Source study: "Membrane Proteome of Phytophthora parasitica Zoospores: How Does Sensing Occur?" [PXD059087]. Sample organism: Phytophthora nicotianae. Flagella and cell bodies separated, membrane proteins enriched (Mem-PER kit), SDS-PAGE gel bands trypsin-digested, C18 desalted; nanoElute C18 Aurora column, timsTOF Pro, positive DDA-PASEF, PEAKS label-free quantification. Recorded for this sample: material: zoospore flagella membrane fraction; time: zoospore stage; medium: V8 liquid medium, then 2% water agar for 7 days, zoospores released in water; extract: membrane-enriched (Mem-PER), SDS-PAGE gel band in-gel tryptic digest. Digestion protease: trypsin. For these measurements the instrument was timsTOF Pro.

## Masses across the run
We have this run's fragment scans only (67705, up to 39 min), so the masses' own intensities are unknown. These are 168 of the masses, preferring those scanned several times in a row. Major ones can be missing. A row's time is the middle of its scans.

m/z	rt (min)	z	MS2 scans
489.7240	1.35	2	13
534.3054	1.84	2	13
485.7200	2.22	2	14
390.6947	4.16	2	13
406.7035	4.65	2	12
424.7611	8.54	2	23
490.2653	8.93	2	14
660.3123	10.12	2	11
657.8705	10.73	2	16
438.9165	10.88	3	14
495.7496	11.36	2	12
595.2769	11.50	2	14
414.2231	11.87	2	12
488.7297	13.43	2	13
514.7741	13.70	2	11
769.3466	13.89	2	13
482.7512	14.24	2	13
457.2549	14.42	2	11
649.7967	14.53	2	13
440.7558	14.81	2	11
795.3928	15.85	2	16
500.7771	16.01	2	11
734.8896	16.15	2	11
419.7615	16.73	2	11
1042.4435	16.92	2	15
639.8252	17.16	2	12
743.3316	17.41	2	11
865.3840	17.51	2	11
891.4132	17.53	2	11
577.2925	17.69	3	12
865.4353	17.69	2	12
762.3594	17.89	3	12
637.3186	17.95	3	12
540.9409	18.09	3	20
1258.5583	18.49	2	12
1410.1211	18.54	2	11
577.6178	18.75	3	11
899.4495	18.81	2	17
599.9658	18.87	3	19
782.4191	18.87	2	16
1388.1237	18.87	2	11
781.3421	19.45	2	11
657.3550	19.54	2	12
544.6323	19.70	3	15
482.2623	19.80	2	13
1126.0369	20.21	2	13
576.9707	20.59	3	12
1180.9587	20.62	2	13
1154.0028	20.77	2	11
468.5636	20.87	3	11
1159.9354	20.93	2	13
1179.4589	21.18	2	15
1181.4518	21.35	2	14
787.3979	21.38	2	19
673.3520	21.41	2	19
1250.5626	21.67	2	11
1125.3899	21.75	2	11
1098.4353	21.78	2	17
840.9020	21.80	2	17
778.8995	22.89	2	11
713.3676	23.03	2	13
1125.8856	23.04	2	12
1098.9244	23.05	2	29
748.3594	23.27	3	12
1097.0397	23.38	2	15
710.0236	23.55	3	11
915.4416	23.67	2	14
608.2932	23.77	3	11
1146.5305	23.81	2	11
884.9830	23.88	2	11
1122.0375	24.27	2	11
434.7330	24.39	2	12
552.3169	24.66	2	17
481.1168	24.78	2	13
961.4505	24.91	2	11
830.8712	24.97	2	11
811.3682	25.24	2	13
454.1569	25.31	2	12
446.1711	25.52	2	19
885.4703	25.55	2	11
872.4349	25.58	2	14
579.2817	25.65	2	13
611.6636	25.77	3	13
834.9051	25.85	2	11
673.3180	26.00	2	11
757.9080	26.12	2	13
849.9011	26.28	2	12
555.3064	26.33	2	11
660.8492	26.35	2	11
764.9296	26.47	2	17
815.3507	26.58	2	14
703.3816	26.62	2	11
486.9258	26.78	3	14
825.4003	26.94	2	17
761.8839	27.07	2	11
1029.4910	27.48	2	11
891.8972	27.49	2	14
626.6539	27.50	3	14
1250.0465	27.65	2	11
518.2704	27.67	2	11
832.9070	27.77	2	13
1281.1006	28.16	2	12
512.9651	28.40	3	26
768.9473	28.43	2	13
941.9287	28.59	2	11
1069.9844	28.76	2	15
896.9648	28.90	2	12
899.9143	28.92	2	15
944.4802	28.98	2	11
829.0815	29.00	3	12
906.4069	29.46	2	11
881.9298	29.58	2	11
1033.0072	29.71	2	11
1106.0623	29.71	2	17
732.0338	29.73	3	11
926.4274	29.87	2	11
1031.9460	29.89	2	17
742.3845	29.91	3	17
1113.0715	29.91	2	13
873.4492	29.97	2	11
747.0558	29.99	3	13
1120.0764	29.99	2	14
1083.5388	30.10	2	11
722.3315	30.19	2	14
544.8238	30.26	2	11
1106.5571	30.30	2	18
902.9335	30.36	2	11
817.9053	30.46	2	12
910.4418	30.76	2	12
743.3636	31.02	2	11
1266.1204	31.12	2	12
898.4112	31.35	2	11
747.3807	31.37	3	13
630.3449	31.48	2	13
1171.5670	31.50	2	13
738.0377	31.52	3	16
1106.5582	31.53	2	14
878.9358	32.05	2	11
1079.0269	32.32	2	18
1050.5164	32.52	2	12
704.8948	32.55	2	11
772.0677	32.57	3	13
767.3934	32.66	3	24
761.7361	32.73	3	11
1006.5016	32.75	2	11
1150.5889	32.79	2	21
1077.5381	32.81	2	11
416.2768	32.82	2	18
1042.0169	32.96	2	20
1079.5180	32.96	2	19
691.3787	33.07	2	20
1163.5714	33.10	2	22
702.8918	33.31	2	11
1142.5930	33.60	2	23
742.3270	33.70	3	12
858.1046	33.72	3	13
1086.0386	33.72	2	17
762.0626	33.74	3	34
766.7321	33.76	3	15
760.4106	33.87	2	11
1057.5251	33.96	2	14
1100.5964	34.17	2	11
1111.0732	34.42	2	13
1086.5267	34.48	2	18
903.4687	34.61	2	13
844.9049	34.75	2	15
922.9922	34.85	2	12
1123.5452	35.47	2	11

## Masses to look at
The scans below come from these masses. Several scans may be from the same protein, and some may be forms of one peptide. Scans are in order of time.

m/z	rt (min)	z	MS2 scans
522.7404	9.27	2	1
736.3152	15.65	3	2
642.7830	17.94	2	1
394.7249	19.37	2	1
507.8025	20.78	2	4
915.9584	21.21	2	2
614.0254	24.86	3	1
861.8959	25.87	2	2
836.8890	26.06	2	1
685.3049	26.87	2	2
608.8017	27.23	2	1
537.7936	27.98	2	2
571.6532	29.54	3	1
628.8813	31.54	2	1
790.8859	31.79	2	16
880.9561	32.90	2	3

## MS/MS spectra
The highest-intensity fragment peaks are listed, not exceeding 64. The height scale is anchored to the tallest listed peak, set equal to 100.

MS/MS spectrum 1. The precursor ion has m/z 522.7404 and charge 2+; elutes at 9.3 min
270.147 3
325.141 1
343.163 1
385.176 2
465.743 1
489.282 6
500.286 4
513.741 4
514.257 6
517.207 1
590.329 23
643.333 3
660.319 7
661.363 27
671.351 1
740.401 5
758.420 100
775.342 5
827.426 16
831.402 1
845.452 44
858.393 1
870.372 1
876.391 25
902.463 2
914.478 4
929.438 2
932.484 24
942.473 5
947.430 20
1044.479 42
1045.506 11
Best match: PATDC[Carbamidomethyl]PLDR
Reliability: firm, 99%
Other possibilities: -
Source protein: Sulfhydryl oxidase (AM588_10011525, A0A0W8DQ15)
Annotated peaks:
mz,ion
500.286,y4
660.319,y5 +C[Carbamidomethyl]
775.342,y6 +D
876.391,y7 +T
947.430,y8 +A
270.147,b3 +PAT
385.176,b4 +D
870.372,b8
858.393,y7-H2O
513.741,p-H2O++
1044.479,p

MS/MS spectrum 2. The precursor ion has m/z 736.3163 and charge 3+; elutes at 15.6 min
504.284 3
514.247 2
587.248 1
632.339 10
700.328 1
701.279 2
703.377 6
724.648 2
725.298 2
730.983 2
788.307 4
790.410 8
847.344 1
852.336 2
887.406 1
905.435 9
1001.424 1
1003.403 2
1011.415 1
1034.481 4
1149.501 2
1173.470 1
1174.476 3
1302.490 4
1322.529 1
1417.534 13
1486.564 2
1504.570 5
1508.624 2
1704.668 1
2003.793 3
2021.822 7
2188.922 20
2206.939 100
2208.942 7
Best match: GKPAC[Carbamidomethyl]WGEDGDEDSAQDTLR
Reliability: firm, 99%
Other possibilities: -
Source protein: Sulfhydryl oxidase (AM588_10011525, A0A0W8DQ15)
Annotated peaks:
mz,ion
504.284,y4
632.339,y5 +Q
703.377,y6 +A
790.410,y7 +S
905.435,y8 +D
1034.481,y9 +E
1149.501,y10 +D
2021.822,y18
1011.415,y18++
514.247,b5
700.328,b6 +W
1001.424,b9 +GED
1173.470,b11 +GD
1417.534,b13 +ED
1504.570,b14 +S
788.307,b15++ +A
852.336,b16++ +Q
2003.793,y18-H2O
1486.564,b14-H2O
2206.939,p
701.279,PAC[Carbamidomethyl]WGE internal

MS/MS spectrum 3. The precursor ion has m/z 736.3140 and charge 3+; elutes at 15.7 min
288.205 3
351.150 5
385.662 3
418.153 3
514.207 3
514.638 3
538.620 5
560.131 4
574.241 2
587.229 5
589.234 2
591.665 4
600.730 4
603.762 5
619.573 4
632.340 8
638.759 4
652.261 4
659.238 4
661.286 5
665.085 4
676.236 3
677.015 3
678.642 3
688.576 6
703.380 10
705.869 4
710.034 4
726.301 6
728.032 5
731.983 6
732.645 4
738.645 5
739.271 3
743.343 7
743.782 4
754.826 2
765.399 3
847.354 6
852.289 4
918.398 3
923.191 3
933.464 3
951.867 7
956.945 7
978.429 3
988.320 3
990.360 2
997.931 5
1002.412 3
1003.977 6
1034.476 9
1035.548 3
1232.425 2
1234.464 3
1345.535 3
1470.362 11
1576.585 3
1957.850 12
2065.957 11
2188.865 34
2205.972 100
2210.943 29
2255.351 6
The same precursor as scan 2 and at about the same time. Recurring here: that scan's y5, y6 and y9.
Best match: GKPAC[Carbamidomethyl]WGEDGDEDSAQDTLR
Reliability: good, 90%
Other possibilities: -
Source protein: Sulfhydryl oxidase (AM588_10011525, A0A0W8DQ15)
Annotated peaks:
mz,ion
288.205,y2 +LR
632.340,y5 +QDT
703.380,y6 +A
1034.476,y9 +EDS
603.762,y11++ +GD
661.286,y12++ +D
847.354,y15++ +WGE
587.229,b11++
652.261,y12-H2O++
1002.412,y18-H2O++
743.782,b14-H2O++
951.867,b18-NH3++

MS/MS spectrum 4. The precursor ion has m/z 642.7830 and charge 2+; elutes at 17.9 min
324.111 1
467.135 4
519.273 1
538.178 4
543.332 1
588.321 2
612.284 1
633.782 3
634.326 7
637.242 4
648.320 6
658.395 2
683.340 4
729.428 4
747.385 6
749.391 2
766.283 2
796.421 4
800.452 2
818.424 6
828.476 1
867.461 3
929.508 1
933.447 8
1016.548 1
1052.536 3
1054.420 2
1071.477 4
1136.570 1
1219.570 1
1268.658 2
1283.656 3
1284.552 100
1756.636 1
Best match: C[Pyro-carbamidomethyl]AHDAVELC[Carbamidomethyl]AR
Reliability: fair, 70%
Other possibilities: something unlisted, speculative, 30%
Source protein: DNA-binding protein, 42 kDa (L916_17666, W2I4Q7), if the peptide is right
Annotated peaks:
mz,ion
519.273,y4
648.320,y5 +E
747.385,y6 +V
818.424,y7 +A
933.447,y8 +D
467.135,b4
538.178,b5 +A
637.242,b6 +V
766.283,b7 +E
324.111,a3
633.782,p-H2O++
1284.552,p

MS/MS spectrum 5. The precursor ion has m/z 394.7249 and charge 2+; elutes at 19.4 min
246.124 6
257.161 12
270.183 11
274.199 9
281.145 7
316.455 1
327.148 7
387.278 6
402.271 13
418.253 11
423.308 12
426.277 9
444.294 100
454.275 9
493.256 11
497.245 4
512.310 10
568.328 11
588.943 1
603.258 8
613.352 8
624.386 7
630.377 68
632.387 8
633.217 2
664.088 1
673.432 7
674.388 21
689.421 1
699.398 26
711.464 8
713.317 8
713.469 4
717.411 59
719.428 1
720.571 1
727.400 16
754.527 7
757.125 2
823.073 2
Best match: ASWGLVR
Reliability: good, 85%
Other possibilities: something unlisted, speculative, 15%
Source protein: N-carbamoylputrescine amidase (AM587_10009530, W2JNY9)
Annotated peaks:
mz,ion
387.278,y3 +LVR
444.294,y4 +G
630.377,y5 +W
717.411,y6 +S
257.161,y2-NH3
613.352,y5-NH3
699.398,y6-H2O
327.148,b3-H2O
497.245,b5-H2O
270.183,GLV internal

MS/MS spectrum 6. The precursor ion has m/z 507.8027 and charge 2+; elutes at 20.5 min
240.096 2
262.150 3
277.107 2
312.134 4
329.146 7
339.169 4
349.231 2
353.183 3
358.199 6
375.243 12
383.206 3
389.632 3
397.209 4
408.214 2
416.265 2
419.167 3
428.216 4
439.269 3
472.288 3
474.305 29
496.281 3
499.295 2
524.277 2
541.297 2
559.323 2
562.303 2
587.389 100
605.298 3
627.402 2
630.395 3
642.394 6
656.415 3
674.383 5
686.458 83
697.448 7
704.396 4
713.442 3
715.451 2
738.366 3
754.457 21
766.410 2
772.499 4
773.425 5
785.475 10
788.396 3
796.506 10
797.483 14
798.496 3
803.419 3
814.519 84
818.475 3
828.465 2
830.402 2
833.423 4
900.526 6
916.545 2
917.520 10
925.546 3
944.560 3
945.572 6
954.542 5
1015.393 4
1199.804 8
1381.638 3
Best match: AEQVLVLSR
Reliability: firm, 99%
Other possibilities: -
Source protein: Glutamine cyclotransferase (L914_13581, W2GE81)
Annotated peaks:
mz,ion
262.150,y2 +SR
474.305,y4 +VL
587.389,y5 +L
686.458,y6 +V
814.519,y7 +Q
472.288,y8++ +E
329.146,b3 +AEQ
428.216,b4 +V
541.297,b5 +L
796.506,y7-H2O
797.483,y7-NH3
925.546,y8-H2O
524.277,b5-NH3
499.295,p-NH3++

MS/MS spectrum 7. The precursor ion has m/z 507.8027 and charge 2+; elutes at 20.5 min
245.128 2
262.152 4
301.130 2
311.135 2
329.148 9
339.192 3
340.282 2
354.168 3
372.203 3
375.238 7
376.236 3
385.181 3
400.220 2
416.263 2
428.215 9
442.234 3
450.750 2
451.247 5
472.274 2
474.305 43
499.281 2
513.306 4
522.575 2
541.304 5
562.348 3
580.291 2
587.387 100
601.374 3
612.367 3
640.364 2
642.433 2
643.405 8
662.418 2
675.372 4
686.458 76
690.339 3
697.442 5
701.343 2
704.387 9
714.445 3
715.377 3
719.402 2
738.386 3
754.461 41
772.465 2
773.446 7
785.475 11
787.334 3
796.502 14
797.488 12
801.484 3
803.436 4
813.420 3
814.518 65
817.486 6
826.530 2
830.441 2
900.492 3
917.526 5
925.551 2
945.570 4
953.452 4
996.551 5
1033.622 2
Same precursor as scan 6 and at about the same time. Recurring here: that scan's b3, b4, b5, y2, y4, y5, y6 and y7.
Best match: AEQVLVLSR
Reliability: firm, 99%
Other possibilities: -
Source protein: Glutamine cyclotransferase (L914_13581, W2GE81)
Annotated peaks:
mz,ion
262.152,y2 +SR
375.238,y3 +L
474.305,y4 +V
587.387,y5 +L
686.458,y6 +V
814.518,y7 +Q
472.274,y8++ +E
329.148,b3 +AEQ
428.215,b4 +V
541.304,b5 +L
640.364,b6 +V
245.128,y2-NH3
796.502,y7-H2O
797.488,y7-NH3
925.551,y8-H2O
311.135,b3-H2O
400.220,a4
513.306,a5
499.281,p-NH3++

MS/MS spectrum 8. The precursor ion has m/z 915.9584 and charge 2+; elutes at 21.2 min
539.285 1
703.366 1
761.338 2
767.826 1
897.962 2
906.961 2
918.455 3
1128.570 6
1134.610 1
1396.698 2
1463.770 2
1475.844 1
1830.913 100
Best match: IGSSTGSLGSSSTVATSGFK
Reliability: tentative, 60%
Other possibilities: something unlisted, tentative, 40%
Source protein: N-carbamoylputrescine amidase (AM587_10009530, W2JNY9), if the peptide is right
Annotated peaks:
mz,ion
539.285,y5
1128.570,y12
703.366,b8
906.961,p-H2O++
1830.913,p

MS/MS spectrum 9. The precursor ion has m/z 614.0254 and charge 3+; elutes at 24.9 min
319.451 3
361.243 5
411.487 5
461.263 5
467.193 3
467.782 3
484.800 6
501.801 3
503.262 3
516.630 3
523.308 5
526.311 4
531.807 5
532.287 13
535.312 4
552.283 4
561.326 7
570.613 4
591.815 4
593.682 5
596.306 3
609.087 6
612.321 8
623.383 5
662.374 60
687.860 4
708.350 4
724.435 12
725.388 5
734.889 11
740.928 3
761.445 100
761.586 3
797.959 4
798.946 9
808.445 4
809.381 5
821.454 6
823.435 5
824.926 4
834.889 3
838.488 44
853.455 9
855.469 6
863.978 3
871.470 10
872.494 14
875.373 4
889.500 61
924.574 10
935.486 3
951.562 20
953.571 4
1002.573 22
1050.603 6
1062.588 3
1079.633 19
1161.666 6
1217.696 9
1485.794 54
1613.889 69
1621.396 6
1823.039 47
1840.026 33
Best match: LIKPGNTNLQVTEALTK
Reliability: firm, 99%
Other possibilities: -
Source protein: DNA-binding protein, 42 kDa (L916_17666, W2I4Q7)
Annotated peaks:
mz,ion
361.243,y3 +LTK
561.326,y5 +EA
662.374,y6 +T
761.445,y7 +V
889.500,y8 +Q
1002.573,y9 +L
501.801,y9++
1217.696,y11 +TN
1485.794,y14 +PGN
1613.889,y15 +K
863.978,y16++ +I
623.383,b6
724.435,b7 +T
838.488,b8 +N
951.562,b9 +L
1079.633,b10 +Q
734.889,y14-NH3++
798.946,y15-NH3++
855.469,y16-NH3++
821.454,b8-NH3
1062.588,b10-NH3
531.807,b10-NH3++
1161.666,b11-NH3

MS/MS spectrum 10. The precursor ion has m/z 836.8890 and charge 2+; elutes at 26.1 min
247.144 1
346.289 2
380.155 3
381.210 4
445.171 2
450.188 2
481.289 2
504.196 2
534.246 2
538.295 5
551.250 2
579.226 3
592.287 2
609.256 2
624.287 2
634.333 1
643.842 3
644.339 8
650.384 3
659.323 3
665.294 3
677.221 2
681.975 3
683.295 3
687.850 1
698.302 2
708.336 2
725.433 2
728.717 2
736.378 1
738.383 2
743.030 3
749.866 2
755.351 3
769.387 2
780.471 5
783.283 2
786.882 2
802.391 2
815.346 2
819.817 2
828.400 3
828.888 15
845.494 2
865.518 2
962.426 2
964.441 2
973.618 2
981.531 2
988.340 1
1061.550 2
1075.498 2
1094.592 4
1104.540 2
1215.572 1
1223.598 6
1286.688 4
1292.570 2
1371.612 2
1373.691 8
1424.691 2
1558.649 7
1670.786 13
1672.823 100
Best match: no reliable match

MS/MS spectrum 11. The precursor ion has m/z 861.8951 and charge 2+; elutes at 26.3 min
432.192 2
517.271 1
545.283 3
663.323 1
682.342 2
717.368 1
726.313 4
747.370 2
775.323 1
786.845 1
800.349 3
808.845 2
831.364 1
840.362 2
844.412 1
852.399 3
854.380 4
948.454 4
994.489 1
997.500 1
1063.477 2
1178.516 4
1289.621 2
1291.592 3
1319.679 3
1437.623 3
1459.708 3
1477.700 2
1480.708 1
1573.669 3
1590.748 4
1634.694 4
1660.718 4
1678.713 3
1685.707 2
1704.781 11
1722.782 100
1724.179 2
Best match: TGLC[Carbamidomethyl]IDDGGSWNAAGTK
Reliability: good, 90%
Other possibilities: -
Source protein: Ricin B lectin domain-containing protein (AM587_10007963, A0A0W8CL28)
Annotated peaks:
mz,ion
747.370,y7
948.454,y10 +GGS
1063.477,y11 +D
1178.516,y12 +D
1291.592,y13 +I
726.313,y14++ +C[Carbamidomethyl]
432.192,b4
545.283,b5 +I
775.323,b7 +DD
1722.782,p

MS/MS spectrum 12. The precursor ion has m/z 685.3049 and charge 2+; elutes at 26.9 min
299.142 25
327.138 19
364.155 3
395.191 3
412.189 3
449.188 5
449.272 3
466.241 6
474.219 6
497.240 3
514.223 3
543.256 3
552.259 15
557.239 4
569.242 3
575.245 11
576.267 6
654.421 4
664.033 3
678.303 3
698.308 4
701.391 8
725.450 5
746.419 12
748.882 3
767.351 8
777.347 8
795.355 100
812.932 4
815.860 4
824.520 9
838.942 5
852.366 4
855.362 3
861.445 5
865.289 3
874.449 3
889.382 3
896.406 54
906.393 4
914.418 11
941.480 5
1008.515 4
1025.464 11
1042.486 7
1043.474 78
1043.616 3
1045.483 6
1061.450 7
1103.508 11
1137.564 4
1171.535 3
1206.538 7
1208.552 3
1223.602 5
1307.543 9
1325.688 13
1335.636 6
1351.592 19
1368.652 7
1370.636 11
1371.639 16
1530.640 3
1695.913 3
Best match: YYFTPSDDSFK
Reliability: firm, 99%
Other possibilities: -
Source protein: N-carbamoylputrescine amidase (AM587_10009530, W2JNY9)
Annotated peaks:
mz,ion
698.308,y6
795.355,y7 +P
896.406,y8 +T
1043.474,y9 +F
1206.538,y10 +Y
327.138,b2 +YY
777.347,y7-H2O
1025.464,y9-H2O
557.239,b4-H2O
299.142,a2
412.189,YFT internal

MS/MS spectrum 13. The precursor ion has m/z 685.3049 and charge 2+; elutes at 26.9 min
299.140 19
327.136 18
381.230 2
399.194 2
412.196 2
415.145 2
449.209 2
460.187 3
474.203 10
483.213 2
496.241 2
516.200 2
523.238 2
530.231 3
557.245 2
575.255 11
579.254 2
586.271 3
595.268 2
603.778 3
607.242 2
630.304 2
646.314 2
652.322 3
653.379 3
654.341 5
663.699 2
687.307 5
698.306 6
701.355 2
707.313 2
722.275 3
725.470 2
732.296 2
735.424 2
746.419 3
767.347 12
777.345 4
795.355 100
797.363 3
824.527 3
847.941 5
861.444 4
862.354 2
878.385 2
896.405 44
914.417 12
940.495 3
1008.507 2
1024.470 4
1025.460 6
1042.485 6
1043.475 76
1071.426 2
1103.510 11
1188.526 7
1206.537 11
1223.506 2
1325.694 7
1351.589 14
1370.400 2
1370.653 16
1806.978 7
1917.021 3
The same precursor as scan 12 and at about the same time. The peaks in common include that scan's b2, y6, y7, y8, y9 and y10.
Best match: YYFTPSDDSFK
Reliability: firm, 99%
Other possibilities: -
Source protein: N-carbamoylputrescine amidase (AM587_10009530, W2JNY9)
Annotated peaks:
mz,ion
496.241,y4
698.306,y6 +SD
795.355,y7 +P
896.405,y8 +T
1043.475,y9 +F
1206.537,y10 +Y
603.778,y10++
327.136,b2 +YY
474.203,b3 +F
575.255,b4 +T
1223.506,b10
777.345,y7-H2O
878.385,y8-H2O
1025.460,y9-H2O
1188.526,y10-H2O
595.268,y10-NH3++
557.245,b4-H2O
299.140,a2

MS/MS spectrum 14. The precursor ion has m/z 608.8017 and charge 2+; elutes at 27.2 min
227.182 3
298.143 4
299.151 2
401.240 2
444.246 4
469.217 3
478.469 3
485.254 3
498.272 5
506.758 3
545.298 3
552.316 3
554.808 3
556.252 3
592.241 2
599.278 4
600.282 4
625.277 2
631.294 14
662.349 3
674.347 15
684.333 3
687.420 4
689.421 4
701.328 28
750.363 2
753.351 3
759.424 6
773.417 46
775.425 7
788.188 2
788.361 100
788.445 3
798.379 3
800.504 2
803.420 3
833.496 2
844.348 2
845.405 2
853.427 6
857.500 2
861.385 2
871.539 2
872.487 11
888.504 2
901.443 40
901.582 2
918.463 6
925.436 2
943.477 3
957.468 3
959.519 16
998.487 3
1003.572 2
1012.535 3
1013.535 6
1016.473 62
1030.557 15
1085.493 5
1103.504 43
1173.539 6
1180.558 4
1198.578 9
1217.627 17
Best match: LSDLSTDYFR
Reliability: firm, 99%
Other possibilities: -
Source protein: Glutamine cyclotransferase (L914_13581, W2GE81)
Annotated peaks:
mz,ion
485.254,y3 +YFR
600.282,y4 +D
701.328,y5 +T
788.361,y6 +S
901.443,y7 +L
1016.473,y8 +D
1103.504,y9 +S
1085.493,y9-H2O
298.143,b3-H2O

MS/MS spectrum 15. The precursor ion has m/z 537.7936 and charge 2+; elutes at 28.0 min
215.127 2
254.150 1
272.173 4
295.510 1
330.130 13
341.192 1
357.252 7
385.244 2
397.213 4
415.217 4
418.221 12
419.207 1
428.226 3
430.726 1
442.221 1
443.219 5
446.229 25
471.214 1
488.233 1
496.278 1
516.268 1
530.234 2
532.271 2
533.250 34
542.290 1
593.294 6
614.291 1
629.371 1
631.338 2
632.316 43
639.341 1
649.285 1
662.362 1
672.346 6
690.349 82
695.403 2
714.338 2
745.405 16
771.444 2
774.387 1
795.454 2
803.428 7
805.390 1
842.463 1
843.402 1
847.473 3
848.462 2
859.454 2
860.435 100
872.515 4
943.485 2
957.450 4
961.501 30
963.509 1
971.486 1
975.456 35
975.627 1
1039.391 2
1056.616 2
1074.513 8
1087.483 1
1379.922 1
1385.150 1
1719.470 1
Best match: ITGLPFPSDK
Reliability: firm, 99%
Other possibilities: -
Source protein: DNA-binding protein, 42 kDa (L916_17666, W2I4Q7)
Annotated peaks:
mz,ion
446.229,y4
593.294,y5 +F
690.349,y6 +P
803.428,y7 +L
860.435,y8 +G
430.726,y8++
961.501,y9 +T
385.244,b4
629.371,b6 +PF
672.346,y6-H2O
943.485,y9-H2O
254.150,b3-H2O
795.454,b8-H2O
357.252,a4

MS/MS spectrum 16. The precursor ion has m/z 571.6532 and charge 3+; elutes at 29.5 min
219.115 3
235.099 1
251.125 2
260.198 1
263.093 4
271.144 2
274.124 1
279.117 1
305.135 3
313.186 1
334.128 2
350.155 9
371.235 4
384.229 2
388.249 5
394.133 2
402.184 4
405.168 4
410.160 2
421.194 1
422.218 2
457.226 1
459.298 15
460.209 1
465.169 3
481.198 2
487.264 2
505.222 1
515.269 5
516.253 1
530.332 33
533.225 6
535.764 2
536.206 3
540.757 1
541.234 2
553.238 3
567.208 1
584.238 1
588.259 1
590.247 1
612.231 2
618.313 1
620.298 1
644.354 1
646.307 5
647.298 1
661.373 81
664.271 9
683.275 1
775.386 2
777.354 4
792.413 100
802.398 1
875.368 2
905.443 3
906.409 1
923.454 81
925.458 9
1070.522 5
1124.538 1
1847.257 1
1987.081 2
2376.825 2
Best match: not identified
Seems to contain ions of: AFMMMAAQIK, 2+, precursor 571.29. Ions: b2 219.115, y2 260.198, b3 350.155, y5 530.332, b5 612.231, y6 661.373, b6 683.275, y7 792.413, y8 923.454, y9 1070.522

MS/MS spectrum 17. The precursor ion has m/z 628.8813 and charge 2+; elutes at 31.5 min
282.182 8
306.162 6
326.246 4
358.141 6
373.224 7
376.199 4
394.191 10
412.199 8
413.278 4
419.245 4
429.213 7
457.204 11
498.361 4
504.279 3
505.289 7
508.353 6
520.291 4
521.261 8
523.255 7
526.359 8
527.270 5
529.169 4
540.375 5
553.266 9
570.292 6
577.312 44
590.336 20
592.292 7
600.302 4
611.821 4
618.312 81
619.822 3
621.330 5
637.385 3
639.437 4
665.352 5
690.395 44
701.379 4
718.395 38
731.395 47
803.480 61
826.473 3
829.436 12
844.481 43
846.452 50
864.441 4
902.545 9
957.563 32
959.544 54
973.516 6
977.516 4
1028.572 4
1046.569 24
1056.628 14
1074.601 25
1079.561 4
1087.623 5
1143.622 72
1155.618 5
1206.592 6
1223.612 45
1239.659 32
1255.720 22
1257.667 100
Best match: VTVLLLPN[Deamidated]GTTK
Reliability: good, 95%
Other possibilities: -
Source protein: DNA-binding protein, 42 kDa (L916_17666, W2I4Q7)
Annotated peaks:
mz,ion
521.261,y5
618.312,y6 +P
731.395,y7 +L
844.481,y8 +L
957.563,y9 +L
1056.628,y10 +V
413.278,b4
526.359,b5 +L
639.437,b6 +L
600.302,y6-H2O
826.473,y8-H2O
282.182,b3-H2O
508.353,b5-H2O
326.246,VLL internal

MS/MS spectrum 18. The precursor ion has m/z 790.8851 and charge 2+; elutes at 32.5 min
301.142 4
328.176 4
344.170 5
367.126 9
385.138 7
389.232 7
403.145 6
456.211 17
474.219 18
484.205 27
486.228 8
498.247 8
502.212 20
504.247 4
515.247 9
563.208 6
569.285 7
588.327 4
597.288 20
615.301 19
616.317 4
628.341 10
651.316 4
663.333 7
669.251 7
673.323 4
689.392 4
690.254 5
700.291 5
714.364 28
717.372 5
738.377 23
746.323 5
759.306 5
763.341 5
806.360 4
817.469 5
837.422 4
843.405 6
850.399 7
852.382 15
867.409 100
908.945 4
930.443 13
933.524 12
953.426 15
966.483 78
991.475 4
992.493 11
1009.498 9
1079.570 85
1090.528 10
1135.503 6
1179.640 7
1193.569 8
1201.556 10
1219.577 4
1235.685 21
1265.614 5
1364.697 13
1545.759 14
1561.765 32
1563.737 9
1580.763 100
Best match: ESEGVLVESFDLEK
Reliability: firm, 99%
Other possibilities: -
Source protein: N-carbamoylputrescine amidase (AM587_10009530, W2JNY9)
Annotated peaks:
mz,ion
389.232,y3 +LEK
738.377,y6 +SFD
867.409,y7 +E
966.483,y8 +V
1079.570,y9 +L
1364.697,y12 +EGV
403.145,b4
502.212,b5 +V
615.301,b6 +L
714.364,b7 +V
843.405,b8 +E
930.443,b9 +S
850.399,y7-NH3
717.372,y13-H2O++
385.138,b4-H2O
484.205,b5-H2O
597.288,b6-H2O
474.219,a5
1580.763,p

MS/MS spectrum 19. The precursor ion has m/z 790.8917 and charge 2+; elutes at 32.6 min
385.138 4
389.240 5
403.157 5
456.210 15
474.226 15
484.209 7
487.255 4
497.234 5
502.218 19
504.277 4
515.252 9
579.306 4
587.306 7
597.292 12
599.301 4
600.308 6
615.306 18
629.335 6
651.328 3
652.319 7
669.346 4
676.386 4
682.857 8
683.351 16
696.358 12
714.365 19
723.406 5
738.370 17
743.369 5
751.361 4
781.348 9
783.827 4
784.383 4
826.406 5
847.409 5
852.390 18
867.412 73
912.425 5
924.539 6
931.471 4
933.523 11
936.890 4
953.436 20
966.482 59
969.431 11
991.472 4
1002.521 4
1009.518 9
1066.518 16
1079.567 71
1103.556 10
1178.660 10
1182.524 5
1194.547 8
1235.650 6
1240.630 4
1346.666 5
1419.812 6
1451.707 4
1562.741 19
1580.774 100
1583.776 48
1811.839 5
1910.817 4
The same precursor as scan 18 and at about the same time. Shared peaks include scan 18's b5, b6, b7, y3, y6, y7, y8 and y9.
Best match: ESEGVLVESFDLEK
Reliability: firm, 99%
Other possibilities: -
Source protein: N-carbamoylputrescine amidase (AM587_10009530, W2JNY9)
Annotated peaks:
mz,ion
389.240,y3 +LEK
651.328,y5 +FD
738.370,y6 +S
867.412,y7 +E
966.482,y8 +V
1079.567,y9 +L
1235.650,y11 +GV
682.857,y12++ +E
1451.707,y13 +S
502.218,b5
615.306,b6 +L
714.365,b7 +V
1346.666,y12-H2O
385.138,b4-H2O
484.209,b5-H2O
597.292,b6-H2O
696.358,b7-H2O
912.425,b9-H2O
587.306,a6
1580.774,p
Likely co-fragmented peptide: TDVAGAITAEFSGDAR, 2+, precursor 790.88. Ions: y7 781.348, y8 852.390, y9 953.436, y10 1066.518

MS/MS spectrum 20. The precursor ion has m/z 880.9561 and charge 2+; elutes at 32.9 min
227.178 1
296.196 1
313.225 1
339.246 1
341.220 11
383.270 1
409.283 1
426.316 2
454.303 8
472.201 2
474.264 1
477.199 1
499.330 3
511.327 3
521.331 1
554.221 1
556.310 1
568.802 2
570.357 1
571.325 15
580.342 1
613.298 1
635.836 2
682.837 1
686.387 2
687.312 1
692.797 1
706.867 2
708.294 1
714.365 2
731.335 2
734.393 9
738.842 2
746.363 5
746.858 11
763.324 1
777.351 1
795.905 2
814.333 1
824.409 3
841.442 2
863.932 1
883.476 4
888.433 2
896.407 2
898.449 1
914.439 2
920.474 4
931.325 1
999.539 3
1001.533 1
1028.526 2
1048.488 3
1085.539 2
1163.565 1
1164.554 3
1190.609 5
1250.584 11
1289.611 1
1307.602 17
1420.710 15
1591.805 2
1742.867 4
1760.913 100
Best match: IGVAIGSDQWYPEVAR
Reliability: firm, 99%
Other possibilities: -
Source protein: N-carbamoylputrescine amidase (AM587_10009530, W2JNY9)
Annotated peaks:
mz,ion
474.264,y4
571.325,y5 +P
734.393,y6 +Y
920.474,y7 +W
1163.565,y9 +DQ
1250.584,y10 +S
1307.602,y11 +G
1420.710,y12 +I
746.363,y13++ +A
795.905,y14++ +V
824.409,y15++ +G
341.220,b4
454.303,b5 +I
511.327,b6 +G
841.442,b9 +SDQ
1289.611,y11-H2O
580.342,b7-H2O
313.225,a4
1760.913,p

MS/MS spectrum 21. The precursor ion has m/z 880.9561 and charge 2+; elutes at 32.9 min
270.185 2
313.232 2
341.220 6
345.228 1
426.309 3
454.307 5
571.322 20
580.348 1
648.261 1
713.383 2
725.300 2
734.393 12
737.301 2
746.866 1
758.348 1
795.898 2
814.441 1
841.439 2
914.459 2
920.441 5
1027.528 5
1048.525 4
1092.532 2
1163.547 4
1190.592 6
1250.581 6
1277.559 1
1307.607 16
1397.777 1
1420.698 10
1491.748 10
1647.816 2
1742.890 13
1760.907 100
Same precursor as scan 20 and at about the same time. The peaks in common include scan 20's b9, y5, y6, y9, y10, y11, y12 and y14++.
Best match: IGVAIGSDQWYPEVAR
Reliability: firm, 99%
Other possibilities: -
Source protein: N-carbamoylputrescine amidase (AM587_10009530, W2JNY9)
Annotated peaks:
mz,ion
345.228,y3 +VAR
571.322,y5 +PE
734.393,y6 +Y
1048.525,y8 +QW
1163.547,y9 +D
1250.581,y10 +S
1307.607,y11 +G
1420.698,y12 +I
1491.748,y13 +A
795.898,y14++ +V
1647.816,y15 +G
270.185,b3 +IGV
341.220,b4 +A
454.307,b5 +I
713.383,b8 +GSD
841.439,b9 +Q
1027.528,b10 +W
1190.592,b11 +Y
580.348,b7-H2O
426.309,a5
1760.907,p

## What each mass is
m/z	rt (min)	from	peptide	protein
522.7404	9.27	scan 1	PATDC[Carbamidomethyl]PLDR	Sulfhydryl oxidase (A0A0W8DQ15)
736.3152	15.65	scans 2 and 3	GKPAC[Carbamidomethyl]WGEDGDEDSAQDTLR	Sulfhydryl oxidase (A0A0W8DQ15)
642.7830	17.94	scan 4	C[Pyro-carbamidomethyl]AHDAVELC[Carbamidomethyl]AR (uncertain)	DNA-binding protein, 42 kDa (W2I4Q7), if the peptide is right
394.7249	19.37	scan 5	ASWGLVR	N-carbamoylputrescine amidase (W2JNY9)
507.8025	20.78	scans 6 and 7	AEQVLVLSR	Glutamine cyclotransferase (W2GE81)
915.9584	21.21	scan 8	IGSSTGSLGSSSTVATSGFK (uncertain)	N-carbamoylputrescine amidase (W2JNY9), if the peptide is right
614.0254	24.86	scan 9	LIKPGNTNLQVTEALTK	DNA-binding protein, 42 kDa (W2I4Q7)
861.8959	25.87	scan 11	TGLC[Carbamidomethyl]IDDGGSWNAAGTK	Ricin B lectin domain-containing protein (A0A0W8CL28)
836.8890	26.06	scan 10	not assigned	-
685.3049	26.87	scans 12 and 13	YYFTPSDDSFK	N-carbamoylputrescine amidase (W2JNY9)
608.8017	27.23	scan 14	LSDLSTDYFR	Glutamine cyclotransferase (W2GE81)
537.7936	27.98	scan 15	ITGLPFPSDK	DNA-binding protein, 42 kDa (W2I4Q7)
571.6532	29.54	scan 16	not assigned	-
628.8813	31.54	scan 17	VTVLLLPN[Deamidated]GTTK	DNA-binding protein, 42 kDa (W2I4Q7)
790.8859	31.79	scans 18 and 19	ESEGVLVESFDLEK	N-carbamoylputrescine amidase (W2JNY9)
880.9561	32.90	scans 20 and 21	IGVAIGSDQWYPEVAR	N-carbamoylputrescine amidase (W2JNY9)

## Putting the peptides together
- Scans 1, 2 and 3: 2 peptides of Sulfhydryl oxidase (AM588_10011525, A0A0W8DQ15). These scans cover residues 39-47 and 148-167 of its 167 residues.
- Scans 5, 12, 13, 18, 19, 20 and 21: 4 peptides of N-carbamoylputrescine amidase (AM587_10009530, W2JNY9). These scans cover residues 160-170, 179-194, 278-291 and 297-303 of its 320 residues. Scan 8 may belong here too.
- Scans 6, 7 and 14: 2 peptides of Glutamine cyclotransferase (L914_13581, W2GE81). These scans cover residues 88-97 and 135-143 of its 308 residues.
- Scans 9, 15 and 17: 3 peptides of DNA-binding protein, 42 kDa (L916_17666, W2I4Q7). These scans cover residues 177-193 and 340-361 of its 393 residues. Scan 4 may belong here too.